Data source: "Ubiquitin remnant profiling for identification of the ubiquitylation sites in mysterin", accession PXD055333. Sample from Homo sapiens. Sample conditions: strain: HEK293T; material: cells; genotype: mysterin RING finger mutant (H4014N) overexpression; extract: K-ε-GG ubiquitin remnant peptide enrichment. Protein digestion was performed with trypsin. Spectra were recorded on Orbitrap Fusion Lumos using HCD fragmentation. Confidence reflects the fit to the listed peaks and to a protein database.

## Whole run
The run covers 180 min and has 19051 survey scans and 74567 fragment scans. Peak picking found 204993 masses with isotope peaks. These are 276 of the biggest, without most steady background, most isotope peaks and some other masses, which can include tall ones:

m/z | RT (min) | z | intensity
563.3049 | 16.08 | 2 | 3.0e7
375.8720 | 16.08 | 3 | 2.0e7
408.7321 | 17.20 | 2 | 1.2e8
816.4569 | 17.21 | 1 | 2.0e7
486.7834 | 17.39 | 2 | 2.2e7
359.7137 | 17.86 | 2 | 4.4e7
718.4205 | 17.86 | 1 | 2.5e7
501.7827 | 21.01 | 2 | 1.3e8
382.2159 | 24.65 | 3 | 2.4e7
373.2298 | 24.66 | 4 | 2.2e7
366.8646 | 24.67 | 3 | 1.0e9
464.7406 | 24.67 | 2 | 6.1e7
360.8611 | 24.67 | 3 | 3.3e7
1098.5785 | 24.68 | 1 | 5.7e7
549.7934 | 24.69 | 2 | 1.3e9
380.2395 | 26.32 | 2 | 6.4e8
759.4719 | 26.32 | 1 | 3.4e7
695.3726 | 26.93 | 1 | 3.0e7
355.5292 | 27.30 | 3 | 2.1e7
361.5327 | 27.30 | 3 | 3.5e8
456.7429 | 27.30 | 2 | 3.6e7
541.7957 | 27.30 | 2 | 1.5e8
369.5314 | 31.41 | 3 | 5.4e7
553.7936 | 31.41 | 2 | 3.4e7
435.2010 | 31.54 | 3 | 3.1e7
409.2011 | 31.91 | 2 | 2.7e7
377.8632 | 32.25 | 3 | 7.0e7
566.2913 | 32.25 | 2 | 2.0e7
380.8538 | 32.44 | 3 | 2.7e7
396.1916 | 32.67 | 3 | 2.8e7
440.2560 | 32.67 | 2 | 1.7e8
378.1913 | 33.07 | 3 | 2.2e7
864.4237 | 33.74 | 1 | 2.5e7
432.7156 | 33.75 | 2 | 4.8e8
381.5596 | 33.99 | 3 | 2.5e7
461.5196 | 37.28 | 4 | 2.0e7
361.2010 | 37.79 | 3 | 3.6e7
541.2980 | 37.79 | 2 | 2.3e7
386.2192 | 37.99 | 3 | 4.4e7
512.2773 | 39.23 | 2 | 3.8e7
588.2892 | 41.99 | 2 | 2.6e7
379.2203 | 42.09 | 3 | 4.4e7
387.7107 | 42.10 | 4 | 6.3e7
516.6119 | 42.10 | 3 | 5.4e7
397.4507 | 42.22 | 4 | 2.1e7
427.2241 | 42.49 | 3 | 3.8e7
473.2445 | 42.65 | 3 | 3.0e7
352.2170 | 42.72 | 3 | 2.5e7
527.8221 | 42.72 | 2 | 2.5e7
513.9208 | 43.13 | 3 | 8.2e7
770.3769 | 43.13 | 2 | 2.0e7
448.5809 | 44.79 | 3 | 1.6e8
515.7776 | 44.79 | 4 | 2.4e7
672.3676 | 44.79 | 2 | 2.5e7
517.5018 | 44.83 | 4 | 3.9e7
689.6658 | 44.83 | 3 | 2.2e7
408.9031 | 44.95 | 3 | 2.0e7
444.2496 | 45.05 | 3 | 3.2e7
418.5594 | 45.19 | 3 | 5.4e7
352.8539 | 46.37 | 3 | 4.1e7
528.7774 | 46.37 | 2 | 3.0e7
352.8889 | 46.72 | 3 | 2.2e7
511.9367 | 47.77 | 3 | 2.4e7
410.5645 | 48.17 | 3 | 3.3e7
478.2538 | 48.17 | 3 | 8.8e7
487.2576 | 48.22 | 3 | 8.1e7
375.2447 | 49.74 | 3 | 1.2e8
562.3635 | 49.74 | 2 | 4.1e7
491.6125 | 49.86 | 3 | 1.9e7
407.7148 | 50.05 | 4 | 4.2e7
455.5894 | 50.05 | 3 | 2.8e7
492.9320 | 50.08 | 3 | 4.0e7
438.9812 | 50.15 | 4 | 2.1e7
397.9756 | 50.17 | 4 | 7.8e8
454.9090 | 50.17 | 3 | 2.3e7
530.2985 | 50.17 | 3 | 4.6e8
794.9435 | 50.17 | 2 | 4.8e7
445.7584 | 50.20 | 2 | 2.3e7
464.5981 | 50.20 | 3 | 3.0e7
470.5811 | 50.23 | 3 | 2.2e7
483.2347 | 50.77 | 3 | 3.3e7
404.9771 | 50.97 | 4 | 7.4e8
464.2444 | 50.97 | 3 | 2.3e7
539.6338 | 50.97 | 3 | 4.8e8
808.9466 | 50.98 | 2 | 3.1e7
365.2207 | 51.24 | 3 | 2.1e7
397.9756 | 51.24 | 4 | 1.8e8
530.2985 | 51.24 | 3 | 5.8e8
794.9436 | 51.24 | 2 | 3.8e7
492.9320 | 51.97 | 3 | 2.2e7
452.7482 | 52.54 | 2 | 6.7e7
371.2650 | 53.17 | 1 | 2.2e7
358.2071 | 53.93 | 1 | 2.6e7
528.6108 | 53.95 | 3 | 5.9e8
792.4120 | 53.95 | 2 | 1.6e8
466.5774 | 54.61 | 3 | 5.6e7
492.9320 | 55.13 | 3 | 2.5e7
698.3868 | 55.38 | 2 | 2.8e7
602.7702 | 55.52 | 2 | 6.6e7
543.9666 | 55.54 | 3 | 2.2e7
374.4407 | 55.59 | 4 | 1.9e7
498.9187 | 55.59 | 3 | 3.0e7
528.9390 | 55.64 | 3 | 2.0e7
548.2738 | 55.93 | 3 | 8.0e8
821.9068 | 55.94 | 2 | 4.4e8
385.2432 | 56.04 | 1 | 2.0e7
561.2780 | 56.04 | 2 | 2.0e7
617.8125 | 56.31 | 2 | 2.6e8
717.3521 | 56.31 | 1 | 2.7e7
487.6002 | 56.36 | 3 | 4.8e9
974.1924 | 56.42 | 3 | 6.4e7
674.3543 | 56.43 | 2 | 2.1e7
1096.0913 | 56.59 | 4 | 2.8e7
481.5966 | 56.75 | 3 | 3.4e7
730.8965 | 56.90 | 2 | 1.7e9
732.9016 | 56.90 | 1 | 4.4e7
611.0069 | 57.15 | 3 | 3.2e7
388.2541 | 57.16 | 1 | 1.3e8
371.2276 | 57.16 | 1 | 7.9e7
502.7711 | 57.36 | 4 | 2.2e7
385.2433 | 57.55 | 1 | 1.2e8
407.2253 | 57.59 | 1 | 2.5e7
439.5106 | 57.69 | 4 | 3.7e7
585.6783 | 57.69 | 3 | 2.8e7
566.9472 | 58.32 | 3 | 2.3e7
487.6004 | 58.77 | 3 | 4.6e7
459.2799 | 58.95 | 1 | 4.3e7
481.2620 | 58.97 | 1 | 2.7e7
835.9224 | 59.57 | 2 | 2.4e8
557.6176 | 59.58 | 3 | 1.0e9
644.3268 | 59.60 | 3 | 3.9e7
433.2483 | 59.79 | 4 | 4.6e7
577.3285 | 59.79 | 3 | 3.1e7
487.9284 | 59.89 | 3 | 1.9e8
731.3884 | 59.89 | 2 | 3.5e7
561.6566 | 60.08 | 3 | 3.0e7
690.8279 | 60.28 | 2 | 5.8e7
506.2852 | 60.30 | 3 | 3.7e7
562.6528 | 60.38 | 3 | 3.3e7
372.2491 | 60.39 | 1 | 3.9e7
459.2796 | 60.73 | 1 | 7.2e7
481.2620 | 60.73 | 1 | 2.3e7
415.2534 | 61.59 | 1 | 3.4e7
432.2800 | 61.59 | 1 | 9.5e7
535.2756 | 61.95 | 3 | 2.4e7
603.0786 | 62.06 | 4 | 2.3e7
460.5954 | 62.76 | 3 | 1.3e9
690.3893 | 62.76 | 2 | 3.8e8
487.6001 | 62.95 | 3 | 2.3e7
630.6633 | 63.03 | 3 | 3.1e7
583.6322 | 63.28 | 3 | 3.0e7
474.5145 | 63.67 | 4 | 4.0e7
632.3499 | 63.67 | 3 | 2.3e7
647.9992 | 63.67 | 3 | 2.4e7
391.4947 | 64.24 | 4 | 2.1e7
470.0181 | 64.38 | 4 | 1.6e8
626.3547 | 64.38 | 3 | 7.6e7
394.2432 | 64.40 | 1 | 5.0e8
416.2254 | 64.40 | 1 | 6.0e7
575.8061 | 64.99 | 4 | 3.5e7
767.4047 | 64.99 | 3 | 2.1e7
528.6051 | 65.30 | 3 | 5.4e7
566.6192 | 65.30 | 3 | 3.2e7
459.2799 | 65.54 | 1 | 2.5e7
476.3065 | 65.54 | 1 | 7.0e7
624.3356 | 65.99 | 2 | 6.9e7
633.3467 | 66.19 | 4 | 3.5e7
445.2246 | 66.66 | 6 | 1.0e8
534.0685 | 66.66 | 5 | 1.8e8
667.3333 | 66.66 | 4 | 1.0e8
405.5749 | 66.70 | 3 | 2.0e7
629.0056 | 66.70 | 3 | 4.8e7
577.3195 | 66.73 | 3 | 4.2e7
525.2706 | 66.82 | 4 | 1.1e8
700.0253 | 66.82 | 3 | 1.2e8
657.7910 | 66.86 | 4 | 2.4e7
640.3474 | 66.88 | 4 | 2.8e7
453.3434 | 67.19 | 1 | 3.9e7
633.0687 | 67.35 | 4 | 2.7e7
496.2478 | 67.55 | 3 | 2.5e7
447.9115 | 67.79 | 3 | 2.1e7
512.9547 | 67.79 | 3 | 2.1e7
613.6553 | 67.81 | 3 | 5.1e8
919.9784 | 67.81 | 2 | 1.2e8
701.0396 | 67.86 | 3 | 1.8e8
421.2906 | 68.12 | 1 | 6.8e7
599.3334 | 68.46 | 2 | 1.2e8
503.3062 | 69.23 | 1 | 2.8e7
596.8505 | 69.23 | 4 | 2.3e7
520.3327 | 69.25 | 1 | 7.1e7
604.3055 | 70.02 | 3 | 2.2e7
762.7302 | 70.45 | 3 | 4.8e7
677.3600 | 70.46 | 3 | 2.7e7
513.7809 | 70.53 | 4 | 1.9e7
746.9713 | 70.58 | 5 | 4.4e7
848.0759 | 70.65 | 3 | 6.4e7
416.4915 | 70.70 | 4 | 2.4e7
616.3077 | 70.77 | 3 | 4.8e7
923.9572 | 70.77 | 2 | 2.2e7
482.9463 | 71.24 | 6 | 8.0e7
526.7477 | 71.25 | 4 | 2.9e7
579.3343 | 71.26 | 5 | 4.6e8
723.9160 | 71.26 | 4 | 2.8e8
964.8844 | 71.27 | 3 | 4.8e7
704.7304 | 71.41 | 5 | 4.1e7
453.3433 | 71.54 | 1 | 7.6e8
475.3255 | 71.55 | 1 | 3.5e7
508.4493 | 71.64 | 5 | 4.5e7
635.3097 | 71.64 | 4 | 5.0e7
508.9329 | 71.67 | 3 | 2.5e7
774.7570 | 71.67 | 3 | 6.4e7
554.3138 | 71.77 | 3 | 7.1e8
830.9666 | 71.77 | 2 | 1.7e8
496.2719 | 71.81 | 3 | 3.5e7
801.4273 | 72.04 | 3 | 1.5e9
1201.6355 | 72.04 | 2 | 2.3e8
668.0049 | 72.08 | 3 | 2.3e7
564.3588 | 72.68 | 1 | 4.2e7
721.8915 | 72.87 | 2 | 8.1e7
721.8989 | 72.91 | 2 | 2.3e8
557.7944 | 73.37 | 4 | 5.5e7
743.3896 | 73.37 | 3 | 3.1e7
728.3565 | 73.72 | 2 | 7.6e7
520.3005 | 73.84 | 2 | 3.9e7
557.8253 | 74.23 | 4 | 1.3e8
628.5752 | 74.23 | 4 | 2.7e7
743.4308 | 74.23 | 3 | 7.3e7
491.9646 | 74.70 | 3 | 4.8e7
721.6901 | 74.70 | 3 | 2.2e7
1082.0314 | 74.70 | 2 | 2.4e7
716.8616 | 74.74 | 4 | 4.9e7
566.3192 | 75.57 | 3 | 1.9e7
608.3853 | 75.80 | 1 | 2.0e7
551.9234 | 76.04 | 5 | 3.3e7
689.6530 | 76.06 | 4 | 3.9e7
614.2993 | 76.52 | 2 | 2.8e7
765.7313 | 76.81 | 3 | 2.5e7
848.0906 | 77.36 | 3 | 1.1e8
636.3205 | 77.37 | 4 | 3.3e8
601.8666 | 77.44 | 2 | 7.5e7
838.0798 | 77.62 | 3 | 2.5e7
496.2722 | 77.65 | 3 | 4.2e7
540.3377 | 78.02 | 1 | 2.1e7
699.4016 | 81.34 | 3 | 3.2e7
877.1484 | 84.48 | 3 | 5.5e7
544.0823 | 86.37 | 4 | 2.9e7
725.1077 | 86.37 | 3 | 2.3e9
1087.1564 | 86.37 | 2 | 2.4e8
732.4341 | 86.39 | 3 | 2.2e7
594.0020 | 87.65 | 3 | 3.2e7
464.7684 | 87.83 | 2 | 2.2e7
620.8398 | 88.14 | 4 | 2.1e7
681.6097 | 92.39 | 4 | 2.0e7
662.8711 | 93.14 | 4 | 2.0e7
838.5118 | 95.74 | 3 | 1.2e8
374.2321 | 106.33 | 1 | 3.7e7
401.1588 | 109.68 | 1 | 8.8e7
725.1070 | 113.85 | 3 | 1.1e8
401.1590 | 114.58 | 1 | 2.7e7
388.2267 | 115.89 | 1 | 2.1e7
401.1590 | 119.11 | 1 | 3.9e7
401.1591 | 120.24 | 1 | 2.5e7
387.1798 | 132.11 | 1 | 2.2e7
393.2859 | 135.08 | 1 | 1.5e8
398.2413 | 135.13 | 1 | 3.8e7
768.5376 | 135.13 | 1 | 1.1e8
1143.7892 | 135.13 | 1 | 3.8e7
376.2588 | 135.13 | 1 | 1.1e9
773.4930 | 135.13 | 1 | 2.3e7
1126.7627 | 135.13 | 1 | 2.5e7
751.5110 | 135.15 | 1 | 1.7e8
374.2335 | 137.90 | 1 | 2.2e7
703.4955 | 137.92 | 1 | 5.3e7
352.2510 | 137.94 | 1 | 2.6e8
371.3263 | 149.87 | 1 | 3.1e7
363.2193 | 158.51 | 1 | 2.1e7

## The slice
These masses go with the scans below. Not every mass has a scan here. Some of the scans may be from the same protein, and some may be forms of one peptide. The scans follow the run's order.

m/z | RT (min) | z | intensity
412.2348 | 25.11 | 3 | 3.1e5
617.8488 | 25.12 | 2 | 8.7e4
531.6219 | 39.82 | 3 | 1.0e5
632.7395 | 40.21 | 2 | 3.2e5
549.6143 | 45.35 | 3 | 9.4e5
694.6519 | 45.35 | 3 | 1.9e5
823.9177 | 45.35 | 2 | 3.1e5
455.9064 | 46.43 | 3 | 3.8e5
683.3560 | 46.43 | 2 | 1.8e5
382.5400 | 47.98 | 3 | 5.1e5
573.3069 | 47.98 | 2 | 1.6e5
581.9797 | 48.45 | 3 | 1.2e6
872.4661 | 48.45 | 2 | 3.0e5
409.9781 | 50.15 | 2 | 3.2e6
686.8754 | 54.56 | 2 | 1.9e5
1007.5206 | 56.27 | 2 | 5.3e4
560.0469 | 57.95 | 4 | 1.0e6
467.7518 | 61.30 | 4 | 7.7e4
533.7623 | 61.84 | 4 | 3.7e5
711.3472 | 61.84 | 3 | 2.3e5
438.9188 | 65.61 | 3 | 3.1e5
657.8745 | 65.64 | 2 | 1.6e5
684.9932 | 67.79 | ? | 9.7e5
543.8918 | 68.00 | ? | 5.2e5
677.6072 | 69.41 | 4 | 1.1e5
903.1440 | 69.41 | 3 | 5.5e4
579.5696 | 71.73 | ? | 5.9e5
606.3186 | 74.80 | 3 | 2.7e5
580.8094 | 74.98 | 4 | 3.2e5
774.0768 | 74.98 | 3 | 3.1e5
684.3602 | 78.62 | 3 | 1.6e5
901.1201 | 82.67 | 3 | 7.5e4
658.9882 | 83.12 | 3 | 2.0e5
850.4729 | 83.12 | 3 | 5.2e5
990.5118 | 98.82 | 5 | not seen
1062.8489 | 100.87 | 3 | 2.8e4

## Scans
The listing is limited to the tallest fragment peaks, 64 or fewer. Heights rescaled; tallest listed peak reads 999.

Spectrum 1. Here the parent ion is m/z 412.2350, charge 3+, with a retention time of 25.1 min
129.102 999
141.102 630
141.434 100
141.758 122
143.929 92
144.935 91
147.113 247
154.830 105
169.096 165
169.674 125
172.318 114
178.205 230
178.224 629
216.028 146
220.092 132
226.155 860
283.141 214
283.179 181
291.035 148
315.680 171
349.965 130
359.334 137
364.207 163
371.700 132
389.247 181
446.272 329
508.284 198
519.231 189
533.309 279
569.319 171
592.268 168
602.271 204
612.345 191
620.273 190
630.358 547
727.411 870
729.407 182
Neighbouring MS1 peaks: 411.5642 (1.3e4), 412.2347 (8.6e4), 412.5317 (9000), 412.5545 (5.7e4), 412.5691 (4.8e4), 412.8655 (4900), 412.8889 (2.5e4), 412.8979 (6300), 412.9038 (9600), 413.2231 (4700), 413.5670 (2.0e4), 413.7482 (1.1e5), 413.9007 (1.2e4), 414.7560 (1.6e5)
Proposed sequence: PAGGPKPPSGK[GG]K (99%)
Explained peaks: 129.102 -> y1-H2O; 141.102 -> a2; 147.113 -> y1; 169.096 -> b2; 226.155 -> internal PK; 283.141 -> b4; 315.680 -> y5^2+; 364.207 -> y6^2+; 389.247 -> y2; 446.272 -> y3; 508.284 -> b6; 533.309 -> y4; 569.319 -> y11^2+; 612.345 -> y5-H2O; 630.358 -> y5; 727.411 -> y6

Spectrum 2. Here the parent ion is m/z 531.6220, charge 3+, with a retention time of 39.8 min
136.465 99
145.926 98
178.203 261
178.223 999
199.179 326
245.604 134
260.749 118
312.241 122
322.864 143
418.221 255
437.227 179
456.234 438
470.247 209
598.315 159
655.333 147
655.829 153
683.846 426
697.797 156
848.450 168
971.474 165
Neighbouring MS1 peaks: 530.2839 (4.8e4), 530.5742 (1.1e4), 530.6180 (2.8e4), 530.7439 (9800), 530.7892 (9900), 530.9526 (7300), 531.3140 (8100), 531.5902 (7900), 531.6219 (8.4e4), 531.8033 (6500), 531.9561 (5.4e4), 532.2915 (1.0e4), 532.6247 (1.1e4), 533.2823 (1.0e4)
Proposed sequence: LLGPK[GG]NSEGLHSAR (60%)
Explained peaks: 199.179 -> a2; 437.227 -> y11^3+; 456.234 -> y12^3+; 470.247 -> y4; 655.333 -> y11^2+; 655.829 -> y11^2+ iso1; 683.846 -> y12^2+

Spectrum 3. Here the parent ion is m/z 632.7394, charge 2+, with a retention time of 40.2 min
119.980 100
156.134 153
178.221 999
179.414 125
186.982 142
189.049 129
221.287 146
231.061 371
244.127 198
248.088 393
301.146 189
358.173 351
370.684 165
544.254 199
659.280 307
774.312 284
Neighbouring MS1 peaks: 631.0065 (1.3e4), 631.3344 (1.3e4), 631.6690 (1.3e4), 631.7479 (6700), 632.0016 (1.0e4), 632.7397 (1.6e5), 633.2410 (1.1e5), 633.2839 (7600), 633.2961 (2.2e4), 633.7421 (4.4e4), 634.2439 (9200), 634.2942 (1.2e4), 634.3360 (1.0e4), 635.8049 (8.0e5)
Proposed sequence: K[GG]DWDDDQND (99%)
Explained peaks: 231.061 -> y2-NH3; 248.088 -> y2; 358.173 -> b2; 544.254 -> b3; 659.280 -> b4; 774.312 -> b5

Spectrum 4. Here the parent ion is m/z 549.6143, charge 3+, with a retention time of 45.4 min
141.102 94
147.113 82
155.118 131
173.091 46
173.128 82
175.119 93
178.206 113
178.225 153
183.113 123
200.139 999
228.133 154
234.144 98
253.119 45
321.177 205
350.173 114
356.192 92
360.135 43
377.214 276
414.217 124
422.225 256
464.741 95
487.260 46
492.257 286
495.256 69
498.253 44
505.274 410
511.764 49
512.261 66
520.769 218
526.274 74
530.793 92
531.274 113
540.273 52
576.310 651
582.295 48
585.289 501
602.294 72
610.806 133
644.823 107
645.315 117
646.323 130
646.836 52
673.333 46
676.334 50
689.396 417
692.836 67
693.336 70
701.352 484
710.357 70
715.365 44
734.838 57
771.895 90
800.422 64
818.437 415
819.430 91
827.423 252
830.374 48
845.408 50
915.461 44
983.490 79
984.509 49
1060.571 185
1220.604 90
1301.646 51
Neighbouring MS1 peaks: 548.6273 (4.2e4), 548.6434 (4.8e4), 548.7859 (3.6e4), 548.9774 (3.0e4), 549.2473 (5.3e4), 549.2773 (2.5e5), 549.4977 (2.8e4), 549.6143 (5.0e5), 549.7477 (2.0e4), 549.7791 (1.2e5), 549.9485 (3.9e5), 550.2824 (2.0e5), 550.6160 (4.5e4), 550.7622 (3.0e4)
Proposed sequence: NIQAC[Carbamidomethyl]K[GG]ELAQTTR (99%)
Explained peaks: 175.119 -> y1; 200.139 -> a2; 228.133 -> b2; 356.192 -> b3; 360.135 -> internal QAC[Carbamidomethyl]; 377.214 -> y3; 487.260 -> y4-H2O; 505.274 -> y4; 530.793 -> y8^2+; 576.310 -> y5; 602.294 -> y9-NH3^2+; 610.806 -> y9^2+; 646.323 -> y10^2+; 689.396 -> y6; 701.352 -> y11-H2O^2+; 710.357 -> y11^2+; 800.422 -> y7-H2O; 818.437 -> y7; 1060.571 -> y8; 1220.604 -> y9

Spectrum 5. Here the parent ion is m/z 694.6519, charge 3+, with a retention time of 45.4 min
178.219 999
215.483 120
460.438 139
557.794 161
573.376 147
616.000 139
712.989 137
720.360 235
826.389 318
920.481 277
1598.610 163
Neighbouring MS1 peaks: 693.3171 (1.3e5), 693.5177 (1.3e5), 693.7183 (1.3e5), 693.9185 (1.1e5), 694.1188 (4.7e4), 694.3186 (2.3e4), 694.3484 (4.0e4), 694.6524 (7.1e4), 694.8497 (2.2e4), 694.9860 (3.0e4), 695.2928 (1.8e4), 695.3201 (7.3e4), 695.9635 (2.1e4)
Proposed sequence: QSSQPAETDSMSLSEK[GG]SR (60%)
Explained peaks: 720.360 -> y5; 826.389 -> y14^2+; 920.481 -> y7

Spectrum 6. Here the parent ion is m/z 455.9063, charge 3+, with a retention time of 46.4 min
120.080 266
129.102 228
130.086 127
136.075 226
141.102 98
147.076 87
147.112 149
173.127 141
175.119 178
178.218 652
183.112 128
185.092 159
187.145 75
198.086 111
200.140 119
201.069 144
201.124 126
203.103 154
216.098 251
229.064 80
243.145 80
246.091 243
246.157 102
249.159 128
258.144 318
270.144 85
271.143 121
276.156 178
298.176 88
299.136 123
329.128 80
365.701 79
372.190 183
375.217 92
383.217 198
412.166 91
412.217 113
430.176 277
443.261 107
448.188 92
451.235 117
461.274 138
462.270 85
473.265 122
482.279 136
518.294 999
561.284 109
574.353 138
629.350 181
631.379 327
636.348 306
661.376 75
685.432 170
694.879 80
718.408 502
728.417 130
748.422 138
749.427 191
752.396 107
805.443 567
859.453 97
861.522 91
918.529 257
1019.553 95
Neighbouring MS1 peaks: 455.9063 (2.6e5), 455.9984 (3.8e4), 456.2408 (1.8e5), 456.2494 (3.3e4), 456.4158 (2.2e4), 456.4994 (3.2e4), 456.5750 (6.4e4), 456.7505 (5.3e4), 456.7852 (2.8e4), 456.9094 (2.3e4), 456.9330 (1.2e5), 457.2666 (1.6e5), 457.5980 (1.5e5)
Proposed sequence: MNTTLSSLK[GG]EK (99%)
Explained peaks: 129.102 -> y1-H2O; 130.086 -> y1-NH3; 147.112 -> y1; 229.064 -> b2-NH3; 246.091 -> b2; 258.144 -> y2-H2O; 276.156 -> y2; 329.128 -> b3-H2O; 430.176 -> b4-H2O; 443.261 -> internal SLK[GG]; 448.188 -> b4; 518.294 -> y3; 631.379 -> y4; 718.408 -> y5; 805.443 -> y6; 918.529 -> y7

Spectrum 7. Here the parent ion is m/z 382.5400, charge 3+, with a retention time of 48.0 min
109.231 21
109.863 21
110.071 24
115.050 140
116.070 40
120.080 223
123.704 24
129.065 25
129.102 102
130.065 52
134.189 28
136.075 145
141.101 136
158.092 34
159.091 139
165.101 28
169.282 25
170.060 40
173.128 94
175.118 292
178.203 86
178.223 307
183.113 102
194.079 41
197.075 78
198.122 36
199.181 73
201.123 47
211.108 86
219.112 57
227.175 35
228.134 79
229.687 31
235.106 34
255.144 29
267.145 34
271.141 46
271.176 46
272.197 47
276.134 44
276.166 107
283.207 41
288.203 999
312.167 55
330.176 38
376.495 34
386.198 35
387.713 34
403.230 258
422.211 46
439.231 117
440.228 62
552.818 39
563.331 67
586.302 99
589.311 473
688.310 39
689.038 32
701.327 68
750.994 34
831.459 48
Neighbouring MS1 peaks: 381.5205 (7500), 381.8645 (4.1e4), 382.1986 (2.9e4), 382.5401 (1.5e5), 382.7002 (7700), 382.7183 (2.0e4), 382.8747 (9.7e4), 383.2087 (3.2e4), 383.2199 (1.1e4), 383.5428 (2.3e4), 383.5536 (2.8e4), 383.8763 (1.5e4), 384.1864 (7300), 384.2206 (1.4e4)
Proposed sequence: LNSK[GG]WDLR (99%)
Explained peaks: 158.092 -> y1-NH3; 159.091 -> imm W; 175.118 -> y1; 211.108 -> b2-NH3; 228.134 -> b2; 271.176 -> y2-NH3; 288.203 -> y2; 312.167 -> internal SK[GG]-H2O; 330.176 -> internal SK[GG]; 386.198 -> y3-NH3; 403.230 -> y3; 589.311 -> y4

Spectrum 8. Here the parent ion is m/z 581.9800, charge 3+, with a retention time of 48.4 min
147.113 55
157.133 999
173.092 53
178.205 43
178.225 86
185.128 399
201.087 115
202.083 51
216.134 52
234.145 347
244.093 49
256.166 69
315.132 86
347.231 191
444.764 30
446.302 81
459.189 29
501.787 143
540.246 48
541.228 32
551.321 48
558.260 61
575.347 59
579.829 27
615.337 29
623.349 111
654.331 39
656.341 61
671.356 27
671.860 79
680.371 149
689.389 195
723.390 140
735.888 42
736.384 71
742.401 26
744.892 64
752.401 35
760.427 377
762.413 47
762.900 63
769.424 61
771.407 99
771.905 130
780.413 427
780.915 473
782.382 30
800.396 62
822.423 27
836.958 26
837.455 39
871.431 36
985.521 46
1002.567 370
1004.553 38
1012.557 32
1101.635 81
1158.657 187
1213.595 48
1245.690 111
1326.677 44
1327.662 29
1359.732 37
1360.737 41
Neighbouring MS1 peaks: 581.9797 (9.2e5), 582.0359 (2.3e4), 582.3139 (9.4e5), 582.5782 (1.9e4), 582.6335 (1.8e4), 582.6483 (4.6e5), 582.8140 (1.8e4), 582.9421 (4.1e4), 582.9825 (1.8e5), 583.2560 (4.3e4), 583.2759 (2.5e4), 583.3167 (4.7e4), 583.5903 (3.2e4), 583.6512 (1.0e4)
Proposed sequence: ALAENSGVK[GG]ANEVISK (99%)
Explained peaks: 147.113 -> y1; 157.133 -> a2; 173.092 -> internal AE-CO; 185.128 -> b2; 201.087 -> internal AE; 202.083 -> internal NS; 216.134 -> y2-H2O; 234.145 -> y2; 244.093 -> internal EN; 256.166 -> b3; 315.132 -> internal AEN; 347.231 -> y3; 446.302 -> y4; 501.787 -> y8^2+; 551.321 -> y9^2+; 575.347 -> y5; 579.829 -> y10^2+; 623.349 -> y11^2+; 671.860 -> y12-NH3^2+; 680.371 -> y12^2+; 689.389 -> y6; 735.888 -> y13-H2O^2+; 736.384 -> y13-NH3^2+; 744.892 -> y13^2+; 760.427 -> y7; 771.407 -> y14-H2O^2+; 771.905 -> y14-NH3^2+; 780.413 -> y14^2+; 780.915 -> y14^2+ iso1; 836.958 -> y15^2+; 837.455 -> y15^2+ iso1; 1002.567 -> y8; 1101.635 -> y9; 1158.657 -> y10; 1245.690 -> y11; 1359.732 -> y12; 1360.737 -> y12 iso1

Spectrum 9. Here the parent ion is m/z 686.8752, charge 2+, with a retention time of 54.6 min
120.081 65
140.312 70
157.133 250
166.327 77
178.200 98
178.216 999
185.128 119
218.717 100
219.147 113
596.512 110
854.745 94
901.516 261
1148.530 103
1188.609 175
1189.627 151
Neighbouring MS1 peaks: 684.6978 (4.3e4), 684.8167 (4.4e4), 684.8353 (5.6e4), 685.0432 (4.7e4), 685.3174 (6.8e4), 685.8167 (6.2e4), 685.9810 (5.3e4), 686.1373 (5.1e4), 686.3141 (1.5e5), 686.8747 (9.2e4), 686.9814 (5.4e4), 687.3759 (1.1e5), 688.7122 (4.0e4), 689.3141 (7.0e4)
Proposed sequence: AIADTGANVVVTGGK (60%)
Explained peaks: 157.133 -> a2; 185.128 -> b2; 901.516 -> y10; 1188.609 -> y13

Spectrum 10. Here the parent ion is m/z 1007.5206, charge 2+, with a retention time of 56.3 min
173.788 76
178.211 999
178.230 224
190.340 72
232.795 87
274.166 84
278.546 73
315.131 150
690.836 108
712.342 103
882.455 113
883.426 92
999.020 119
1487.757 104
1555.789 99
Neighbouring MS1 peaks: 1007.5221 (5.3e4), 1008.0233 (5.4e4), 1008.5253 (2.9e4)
Proposed sequence: ANEVISK[GG]LYAVHQEGNK (90%)
Explained peaks: 315.131 -> b3; 712.342 -> y6; 882.455 -> y8; 999.020 -> parent-NH3^2+; 1487.757 -> y12

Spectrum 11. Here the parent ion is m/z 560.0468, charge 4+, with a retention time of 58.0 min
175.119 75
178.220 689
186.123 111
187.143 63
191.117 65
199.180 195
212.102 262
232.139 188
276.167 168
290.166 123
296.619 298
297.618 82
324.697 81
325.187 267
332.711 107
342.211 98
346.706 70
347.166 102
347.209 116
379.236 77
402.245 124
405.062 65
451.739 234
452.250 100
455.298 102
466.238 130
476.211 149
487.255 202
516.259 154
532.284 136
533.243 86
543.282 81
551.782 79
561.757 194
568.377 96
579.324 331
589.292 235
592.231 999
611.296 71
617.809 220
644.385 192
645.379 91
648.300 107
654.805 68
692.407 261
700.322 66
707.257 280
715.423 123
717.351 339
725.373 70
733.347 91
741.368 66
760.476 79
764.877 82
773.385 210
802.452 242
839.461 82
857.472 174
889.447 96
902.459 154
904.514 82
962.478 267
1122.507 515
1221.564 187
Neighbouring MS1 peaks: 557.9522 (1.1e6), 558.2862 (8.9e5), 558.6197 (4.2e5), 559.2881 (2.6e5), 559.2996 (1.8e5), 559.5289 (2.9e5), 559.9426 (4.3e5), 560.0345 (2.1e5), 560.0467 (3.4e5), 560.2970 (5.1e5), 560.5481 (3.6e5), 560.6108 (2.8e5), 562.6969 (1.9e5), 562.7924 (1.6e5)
Proposed sequence: KAHEILPNLVC[Carbamidomethyl]C[Carbamidomethyl]SAK[GG]NLR (99%)
Explained peaks: 175.119 -> y1; 290.166 -> b5^2+; 325.187 -> internal LPN; 346.706 -> b6^2+; 402.245 -> y3; 452.250 -> b8^2+; 466.238 -> b4; 561.757 -> y8^2+; 579.324 -> b5; 611.296 -> y9^2+; 644.385 -> y4; 692.407 -> b6; 715.423 -> y5; 764.877 -> y12-NH3^2+; 773.385 -> y12^2+; 802.452 -> y6; 962.478 -> y7; 1122.507 -> y8; 1221.564 -> y9

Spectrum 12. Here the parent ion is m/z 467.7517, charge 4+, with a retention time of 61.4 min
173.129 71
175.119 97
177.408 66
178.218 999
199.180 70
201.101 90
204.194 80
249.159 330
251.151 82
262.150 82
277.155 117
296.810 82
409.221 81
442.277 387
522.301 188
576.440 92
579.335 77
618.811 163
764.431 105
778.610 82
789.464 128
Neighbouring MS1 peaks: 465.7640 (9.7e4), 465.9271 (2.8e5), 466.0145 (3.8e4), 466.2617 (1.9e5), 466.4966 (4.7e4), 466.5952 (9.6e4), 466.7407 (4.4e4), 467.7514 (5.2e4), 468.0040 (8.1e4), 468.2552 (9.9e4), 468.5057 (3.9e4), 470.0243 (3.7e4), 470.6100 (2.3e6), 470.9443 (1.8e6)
Proposed sequence: YLIK[GG]AC[Carbamidomethyl]DTPLHPLGR (90%)
Explained peaks: 175.119 -> y1; 249.159 -> a2; 277.155 -> b2; 442.277 -> y4; 579.335 -> y5; 618.811 -> y11^2+

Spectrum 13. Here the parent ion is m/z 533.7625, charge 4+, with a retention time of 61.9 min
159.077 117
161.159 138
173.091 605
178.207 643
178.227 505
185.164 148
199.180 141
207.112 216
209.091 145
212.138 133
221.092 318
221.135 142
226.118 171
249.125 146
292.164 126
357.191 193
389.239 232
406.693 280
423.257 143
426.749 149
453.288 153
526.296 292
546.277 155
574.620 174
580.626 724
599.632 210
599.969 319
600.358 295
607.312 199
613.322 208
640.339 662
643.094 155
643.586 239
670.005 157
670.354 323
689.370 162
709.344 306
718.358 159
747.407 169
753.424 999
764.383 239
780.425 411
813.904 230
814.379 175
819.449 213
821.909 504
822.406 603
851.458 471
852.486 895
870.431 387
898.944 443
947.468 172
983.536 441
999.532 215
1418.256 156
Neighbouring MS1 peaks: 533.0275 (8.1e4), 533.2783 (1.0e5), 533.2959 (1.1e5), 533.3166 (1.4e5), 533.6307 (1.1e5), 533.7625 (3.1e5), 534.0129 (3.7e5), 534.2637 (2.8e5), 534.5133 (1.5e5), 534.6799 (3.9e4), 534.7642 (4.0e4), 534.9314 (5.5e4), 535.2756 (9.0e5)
Proposed sequence: TAYGPN[Deamidated]GMNK[GG]MVINHLEK (90%)
Explained peaks: 173.091 -> b2; 221.092 -> internal YG; 389.239 -> y3; 426.749 -> y7^2+; 526.296 -> y4; 580.626 -> y14^3+; 599.632 -> y15^3+; 599.969 -> y15^3+ iso1; 640.339 -> y5; 670.354 -> y10^2+; 753.424 -> y6; 764.383 -> y12^2+; 821.909 -> y13^2+; 822.406 -> y13^2+ iso1; 852.486 -> y7; 870.431 -> y14^2+; 898.944 -> y15^2+; 983.536 -> y8

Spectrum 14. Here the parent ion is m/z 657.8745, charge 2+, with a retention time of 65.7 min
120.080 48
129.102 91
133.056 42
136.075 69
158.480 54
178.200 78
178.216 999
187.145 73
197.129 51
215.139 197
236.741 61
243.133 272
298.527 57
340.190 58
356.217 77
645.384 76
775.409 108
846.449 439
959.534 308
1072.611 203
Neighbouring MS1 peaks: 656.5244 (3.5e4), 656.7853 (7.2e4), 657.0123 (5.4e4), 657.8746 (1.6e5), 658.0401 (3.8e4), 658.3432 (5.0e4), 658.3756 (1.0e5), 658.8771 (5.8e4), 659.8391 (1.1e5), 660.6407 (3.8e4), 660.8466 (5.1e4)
Proposed sequence: ELLLAEK[GG]WAK (85%)
Explained peaks: 129.102 -> y1-H2O; 215.139 -> a2; 243.133 -> b2; 356.217 -> b3; 775.409 -> y5; 846.449 -> y6; 959.534 -> y7; 1072.611 -> y8

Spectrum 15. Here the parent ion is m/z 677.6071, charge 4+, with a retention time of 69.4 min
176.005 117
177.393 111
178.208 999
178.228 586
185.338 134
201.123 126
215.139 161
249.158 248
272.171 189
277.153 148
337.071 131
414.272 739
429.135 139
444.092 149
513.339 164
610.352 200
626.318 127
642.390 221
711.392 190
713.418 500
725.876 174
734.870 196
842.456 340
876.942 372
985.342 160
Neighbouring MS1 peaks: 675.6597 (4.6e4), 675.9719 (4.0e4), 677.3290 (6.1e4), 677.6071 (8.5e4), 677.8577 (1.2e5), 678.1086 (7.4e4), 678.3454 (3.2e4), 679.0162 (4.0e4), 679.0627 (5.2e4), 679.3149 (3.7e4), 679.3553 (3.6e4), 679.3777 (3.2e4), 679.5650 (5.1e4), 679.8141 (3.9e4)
Proposed sequence: LYAVHQEGNK[GG]NVGLDIEAEVPAVK (90%)
Explained peaks: 249.158 -> a2; 277.153 -> b2; 414.272 -> y4; 513.339 -> y5; 642.390 -> y6; 713.418 -> y7; 842.456 -> y8; 876.942 -> b15^2+

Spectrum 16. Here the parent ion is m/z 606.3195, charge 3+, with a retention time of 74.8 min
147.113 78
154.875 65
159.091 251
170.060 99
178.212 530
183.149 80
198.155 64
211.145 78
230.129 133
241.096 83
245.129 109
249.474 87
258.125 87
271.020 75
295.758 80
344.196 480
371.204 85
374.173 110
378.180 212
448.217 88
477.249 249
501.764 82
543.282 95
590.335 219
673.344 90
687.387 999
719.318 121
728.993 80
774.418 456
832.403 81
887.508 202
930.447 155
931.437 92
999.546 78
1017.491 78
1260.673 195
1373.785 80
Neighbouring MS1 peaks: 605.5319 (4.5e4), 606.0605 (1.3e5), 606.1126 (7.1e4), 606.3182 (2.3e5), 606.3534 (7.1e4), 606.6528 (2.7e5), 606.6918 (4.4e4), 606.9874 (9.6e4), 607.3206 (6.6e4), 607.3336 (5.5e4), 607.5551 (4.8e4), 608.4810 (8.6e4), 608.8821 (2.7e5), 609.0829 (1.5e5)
Proposed sequence: WAGK[GG]PFELSPLVC[Carbamidomethyl]AK (99%)
Explained peaks: 147.113 -> y1; 159.091 -> imm W; 183.149 -> internal PL-CO; 211.145 -> internal PL; 230.129 -> a2; 245.129 -> internal PF; 258.125 -> b2; 344.196 -> y6^2+; 371.204 -> internal AGK[GG]; 374.173 -> internal PFE; 378.180 -> y3; 477.249 -> y4; 590.335 -> y5; 687.387 -> y6; 774.418 -> y7; 887.508 -> y8; 930.447 -> b7; 1260.673 -> y11

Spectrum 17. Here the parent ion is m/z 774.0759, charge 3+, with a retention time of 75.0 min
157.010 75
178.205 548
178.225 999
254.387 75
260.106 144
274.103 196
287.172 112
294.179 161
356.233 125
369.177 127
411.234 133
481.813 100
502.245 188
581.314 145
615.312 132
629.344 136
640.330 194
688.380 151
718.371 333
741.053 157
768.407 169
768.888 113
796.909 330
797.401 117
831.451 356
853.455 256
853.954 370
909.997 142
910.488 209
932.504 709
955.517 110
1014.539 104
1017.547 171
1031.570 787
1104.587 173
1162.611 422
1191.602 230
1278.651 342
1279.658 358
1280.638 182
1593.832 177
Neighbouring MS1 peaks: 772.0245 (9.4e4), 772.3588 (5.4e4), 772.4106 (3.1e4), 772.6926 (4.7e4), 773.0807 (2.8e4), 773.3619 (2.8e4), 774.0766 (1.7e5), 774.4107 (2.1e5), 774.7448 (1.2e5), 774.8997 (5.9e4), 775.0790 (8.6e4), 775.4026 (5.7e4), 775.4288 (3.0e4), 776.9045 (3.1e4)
Proposed sequence: VC[Carbamidomethyl]K[GG]ILGSGISSSSVLHGMVFK (99%)
Explained peaks: 260.106 -> b2; 294.179 -> y2; 502.245 -> b3; 581.314 -> y5; 629.344 -> internal C[Carbamidomethyl]K[GG]IL; 718.371 -> y6; 741.053 -> y20^3+; 768.407 -> y15^2+; 796.909 -> y16^2+; 831.451 -> y7; 853.455 -> y17^2+; 853.954 -> y17^2+ iso1; 909.997 -> y18^2+; 1017.547 -> y9; 1104.587 -> y10; 1191.602 -> y11; 1278.651 -> y12; 1279.658 -> y12 iso1

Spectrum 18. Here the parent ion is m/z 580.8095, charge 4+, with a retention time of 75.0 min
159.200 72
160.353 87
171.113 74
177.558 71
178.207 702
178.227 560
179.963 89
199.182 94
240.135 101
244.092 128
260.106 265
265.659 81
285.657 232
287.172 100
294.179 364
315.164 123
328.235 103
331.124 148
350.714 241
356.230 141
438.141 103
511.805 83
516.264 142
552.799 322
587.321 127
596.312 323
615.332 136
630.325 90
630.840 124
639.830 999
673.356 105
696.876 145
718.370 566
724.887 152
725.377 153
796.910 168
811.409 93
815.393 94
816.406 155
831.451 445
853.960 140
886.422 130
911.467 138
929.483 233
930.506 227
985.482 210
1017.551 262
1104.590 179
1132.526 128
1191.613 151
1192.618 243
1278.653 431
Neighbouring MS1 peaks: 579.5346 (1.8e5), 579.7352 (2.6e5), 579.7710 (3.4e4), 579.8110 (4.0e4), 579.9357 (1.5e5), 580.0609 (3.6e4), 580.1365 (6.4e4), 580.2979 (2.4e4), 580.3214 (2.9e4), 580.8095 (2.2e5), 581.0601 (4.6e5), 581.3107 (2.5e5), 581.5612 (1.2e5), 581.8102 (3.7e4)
Same neutral mass as scan 17, at another charge and at about the same time. The peaks in common include that scan's y2, y6, y7, y9, y10, y11, y12 and y16^2+.
Proposed sequence: VC[Carbamidomethyl]K[GG]ILGSGISSSSVLHGMVFK (99%)
Explained peaks: 171.113 -> internal LG; 260.106 -> b2; 294.179 -> y2; 315.164 -> internal LGSG; 328.235 -> internal K[GG]I-CO; 356.230 -> internal K[GG]I; 552.799 -> y10^2+; 596.312 -> y11^2+; 615.332 -> b4; 639.830 -> y12^2+; 718.370 -> y6; 724.887 -> y14^2+; 725.377 -> b20^3+; 796.910 -> y16^2+; 831.451 -> y7; 911.467 -> b8-H2O; 929.483 -> b8; 930.506 -> y8; 1017.551 -> y9; 1104.590 -> y10; 1191.613 -> y11; 1278.653 -> y12

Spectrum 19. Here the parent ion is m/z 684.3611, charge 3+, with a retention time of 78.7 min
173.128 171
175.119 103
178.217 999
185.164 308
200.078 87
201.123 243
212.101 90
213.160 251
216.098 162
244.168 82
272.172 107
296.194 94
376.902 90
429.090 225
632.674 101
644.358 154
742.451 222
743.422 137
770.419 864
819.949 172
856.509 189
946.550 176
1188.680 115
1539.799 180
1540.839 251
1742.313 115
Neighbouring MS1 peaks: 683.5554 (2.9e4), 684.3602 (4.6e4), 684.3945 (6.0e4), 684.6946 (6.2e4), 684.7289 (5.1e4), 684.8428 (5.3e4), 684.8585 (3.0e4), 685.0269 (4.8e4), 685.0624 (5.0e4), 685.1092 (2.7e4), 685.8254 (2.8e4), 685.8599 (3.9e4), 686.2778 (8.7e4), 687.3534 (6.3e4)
Proposed sequence: AGSPAAGPPLQPREPLSYSR (60%)
Explained peaks: 175.119 -> y1; 216.098 -> b3; 770.419 -> b16^2+; 1539.799 -> b16

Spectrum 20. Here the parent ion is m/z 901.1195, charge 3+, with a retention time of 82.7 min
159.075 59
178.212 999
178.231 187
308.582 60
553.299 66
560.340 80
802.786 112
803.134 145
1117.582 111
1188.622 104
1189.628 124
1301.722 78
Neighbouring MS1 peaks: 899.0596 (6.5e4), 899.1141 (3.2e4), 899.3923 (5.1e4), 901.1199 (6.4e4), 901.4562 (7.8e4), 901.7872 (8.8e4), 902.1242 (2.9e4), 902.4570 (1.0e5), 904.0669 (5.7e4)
Proposed sequence: GEENLMDAQVK[GG]AIADTGANVVVTGGK (60%)
Explained peaks: 159.075 -> a2; 560.340 -> y6; 1117.582 -> y12; 1188.622 -> y13; 1189.628 -> y13 iso1; 1301.722 -> y14

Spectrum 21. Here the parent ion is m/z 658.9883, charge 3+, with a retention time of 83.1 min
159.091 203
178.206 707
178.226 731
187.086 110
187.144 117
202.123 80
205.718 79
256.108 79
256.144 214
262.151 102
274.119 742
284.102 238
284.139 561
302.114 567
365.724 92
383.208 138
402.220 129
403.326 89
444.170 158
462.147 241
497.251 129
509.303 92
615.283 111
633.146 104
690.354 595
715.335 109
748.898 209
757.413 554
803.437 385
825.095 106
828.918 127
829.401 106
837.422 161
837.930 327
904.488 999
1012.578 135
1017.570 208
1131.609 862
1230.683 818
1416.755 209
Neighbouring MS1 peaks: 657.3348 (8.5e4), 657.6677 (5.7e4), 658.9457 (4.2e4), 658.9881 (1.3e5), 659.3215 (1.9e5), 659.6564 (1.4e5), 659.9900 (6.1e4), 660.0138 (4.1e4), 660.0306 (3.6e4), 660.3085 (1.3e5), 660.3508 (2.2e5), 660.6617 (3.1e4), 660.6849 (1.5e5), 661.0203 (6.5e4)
Proposed sequence: DWC[Carbamidomethyl]PWVNITLGK[GG]ESR (99%)
Explained peaks: 159.091 -> imm W; 256.144 -> internal PW-CO; 262.151 -> y2; 274.119 -> a2; 284.102 -> b2-H2O; 284.139 -> internal PW; 302.114 -> b2; 383.208 -> internal PWV; 402.220 -> y6^2+; 444.170 -> internal WC[Carbamidomethyl]P; 462.147 -> b3; 497.251 -> internal PWVN; 690.354 -> y5; 748.898 -> y12-NH3^2+; 757.413 -> y12^2+; 803.437 -> y6; 828.918 -> y13-NH3^2+; 837.422 -> y13^2+; 904.488 -> y7; 1017.570 -> y8; 1131.609 -> y9; 1230.683 -> y10; 1416.755 -> y11

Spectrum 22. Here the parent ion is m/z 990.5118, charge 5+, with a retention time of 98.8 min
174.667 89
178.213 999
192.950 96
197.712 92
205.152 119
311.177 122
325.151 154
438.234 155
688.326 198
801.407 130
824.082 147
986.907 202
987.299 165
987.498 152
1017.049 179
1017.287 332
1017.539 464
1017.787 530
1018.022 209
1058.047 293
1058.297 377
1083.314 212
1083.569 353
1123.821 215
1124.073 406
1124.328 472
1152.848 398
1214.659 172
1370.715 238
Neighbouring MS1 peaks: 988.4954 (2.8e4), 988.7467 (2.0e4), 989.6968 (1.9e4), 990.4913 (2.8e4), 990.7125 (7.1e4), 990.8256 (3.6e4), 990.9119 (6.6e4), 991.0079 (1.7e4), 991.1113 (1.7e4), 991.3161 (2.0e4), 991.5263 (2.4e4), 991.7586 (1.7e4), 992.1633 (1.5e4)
Proposed sequence: no confident match

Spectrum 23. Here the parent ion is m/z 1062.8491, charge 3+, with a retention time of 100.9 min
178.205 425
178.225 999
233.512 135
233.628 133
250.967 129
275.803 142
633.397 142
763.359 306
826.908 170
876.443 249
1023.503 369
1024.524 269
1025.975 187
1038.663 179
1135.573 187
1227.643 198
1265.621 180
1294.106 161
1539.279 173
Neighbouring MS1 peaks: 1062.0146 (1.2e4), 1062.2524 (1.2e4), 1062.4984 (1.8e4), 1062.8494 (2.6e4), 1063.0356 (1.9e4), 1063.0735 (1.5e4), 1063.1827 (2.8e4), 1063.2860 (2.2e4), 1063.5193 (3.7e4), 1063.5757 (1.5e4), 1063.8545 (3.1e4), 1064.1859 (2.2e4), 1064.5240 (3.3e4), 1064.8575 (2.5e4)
Proposed sequence: VTK[GG]GAFGDMLDTPDPYVELFISTTPDSR (60%)
Explained peaks: 763.359 -> y7; 876.443 -> y8; 1023.503 -> y9; 1025.975 -> b18^2+

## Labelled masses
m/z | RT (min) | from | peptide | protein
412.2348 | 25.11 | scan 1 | PAGGPKPPSGK[GG]K | CCT8
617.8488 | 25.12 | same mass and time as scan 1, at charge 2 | PAGGPKPPSGK[GG]K | CCT8
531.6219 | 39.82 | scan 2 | LLGPK[GG]NSEGLHSAR (uncertain) | PLA2G4A, if the peptide is right
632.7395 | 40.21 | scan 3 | K[GG]DWDDDQND | CCT8
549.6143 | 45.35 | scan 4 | NIQAC[Carbamidomethyl]K[GG]ELAQTTR | CCT8
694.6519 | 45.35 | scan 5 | QSSQPAETDSMSLSEK[GG]SR (uncertain) | ZC3HC1, if the peptide is right
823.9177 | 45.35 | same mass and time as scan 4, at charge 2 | NIQAC[Carbamidomethyl]K[GG]ELAQTTR | CCT8
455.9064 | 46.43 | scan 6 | MNTTLSSLK[GG]EK | PLA2G4A
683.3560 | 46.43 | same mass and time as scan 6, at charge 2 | MNTTLSSLK[GG]EK | PLA2G4A
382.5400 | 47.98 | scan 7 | LNSK[GG]WDLR | CCT8
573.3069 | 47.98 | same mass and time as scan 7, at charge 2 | LNSK[GG]WDLR | CCT8
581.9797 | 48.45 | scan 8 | ALAENSGVK[GG]ANEVISK | CCT8
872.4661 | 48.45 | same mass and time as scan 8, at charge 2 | ALAENSGVK[GG]ANEVISK | CCT8
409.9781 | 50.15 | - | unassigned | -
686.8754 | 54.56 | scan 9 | AIADTGANVVVTGGK (uncertain) | CCT8, if the peptide is right
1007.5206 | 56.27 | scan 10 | ANEVISK[GG]LYAVHQEGNK | CCT8
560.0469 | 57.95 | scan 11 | KAHEILPNLVC[Carbamidomethyl]C[Carbamidomethyl]SAK[GG]NLR | CCT8
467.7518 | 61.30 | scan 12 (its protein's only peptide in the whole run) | YLIK[GG]AC[Carbamidomethyl]DTPLHPLGR | ALS2 (rests on one peptide)
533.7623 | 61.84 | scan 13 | TAYGPN[Deamidated]GMNK[GG]MVINHLEK | CCT8
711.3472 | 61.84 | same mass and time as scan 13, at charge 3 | TAYGPN[Deamidated]GMNK[GG]MVINHLEK | CCT8
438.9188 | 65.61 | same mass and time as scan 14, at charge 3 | ELLLAEK[GG]WAK | PLA2G4A
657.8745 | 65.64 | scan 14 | ELLLAEK[GG]WAK | PLA2G4A
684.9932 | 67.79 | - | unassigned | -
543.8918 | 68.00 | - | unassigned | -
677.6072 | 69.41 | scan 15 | LYAVHQEGNK[GG]NVGLDIEAEVPAVK | CCT8
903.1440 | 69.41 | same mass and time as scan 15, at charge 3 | LYAVHQEGNK[GG]NVGLDIEAEVPAVK | CCT8
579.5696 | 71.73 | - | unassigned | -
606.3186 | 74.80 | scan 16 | WAGK[GG]PFELSPLVC[Carbamidomethyl]AK | ZC3HC1
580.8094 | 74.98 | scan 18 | VC[Carbamidomethyl]K[GG]ILGSGISSSSVLHGMVFK | CCT8
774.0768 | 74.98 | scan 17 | VC[Carbamidomethyl]K[GG]ILGSGISSSSVLHGMVFK | CCT8
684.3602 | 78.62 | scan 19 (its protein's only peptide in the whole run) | AGSPAAGPPLQPREPLSYSR (uncertain) | ALK, if the peptide is right (rests on one peptide)
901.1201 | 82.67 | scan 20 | GEENLMDAQVK[GG]AIADTGANVVVTGGK (uncertain) | CCT8, if the peptide is right
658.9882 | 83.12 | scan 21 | DWC[Carbamidomethyl]PWVNITLGK[GG]ESR | ZC3HC1
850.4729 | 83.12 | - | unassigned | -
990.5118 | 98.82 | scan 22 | unassigned | -
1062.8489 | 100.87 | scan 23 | VTK[GG]GAFGDMLDTPDPYVELFISTTPDSR (uncertain) | PLA2G4A, if the peptide is right

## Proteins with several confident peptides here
- Scans 1, 3, 4, 7, 8, 10, 11, 13, 15, 17 and 18: 10 peptides of T-complex protein 1 subunit theta (CCT8, P50990). These scans cover residues 32-62, 138-155, 204-224, 315-322, 451-490 and 529-548 of its 548 residues. Scans 9 and 20 may belong here too.
- Scans 6 and 14: 2 peptides of Cytosolic phospholipase A2 (PLA2G4A, P47712). These scans cover residues 308-318 and 589-598 of its 749 residues. Scans 2 and 23 may belong here too.
- Scans 16 and 21: 2 peptides of Zinc finger C3HC-type protein 1 (ZC3HC1, Q86WB0). These scans cover residues 90-104 and 427-441 of its 502 residues. Scan 5 may belong here too.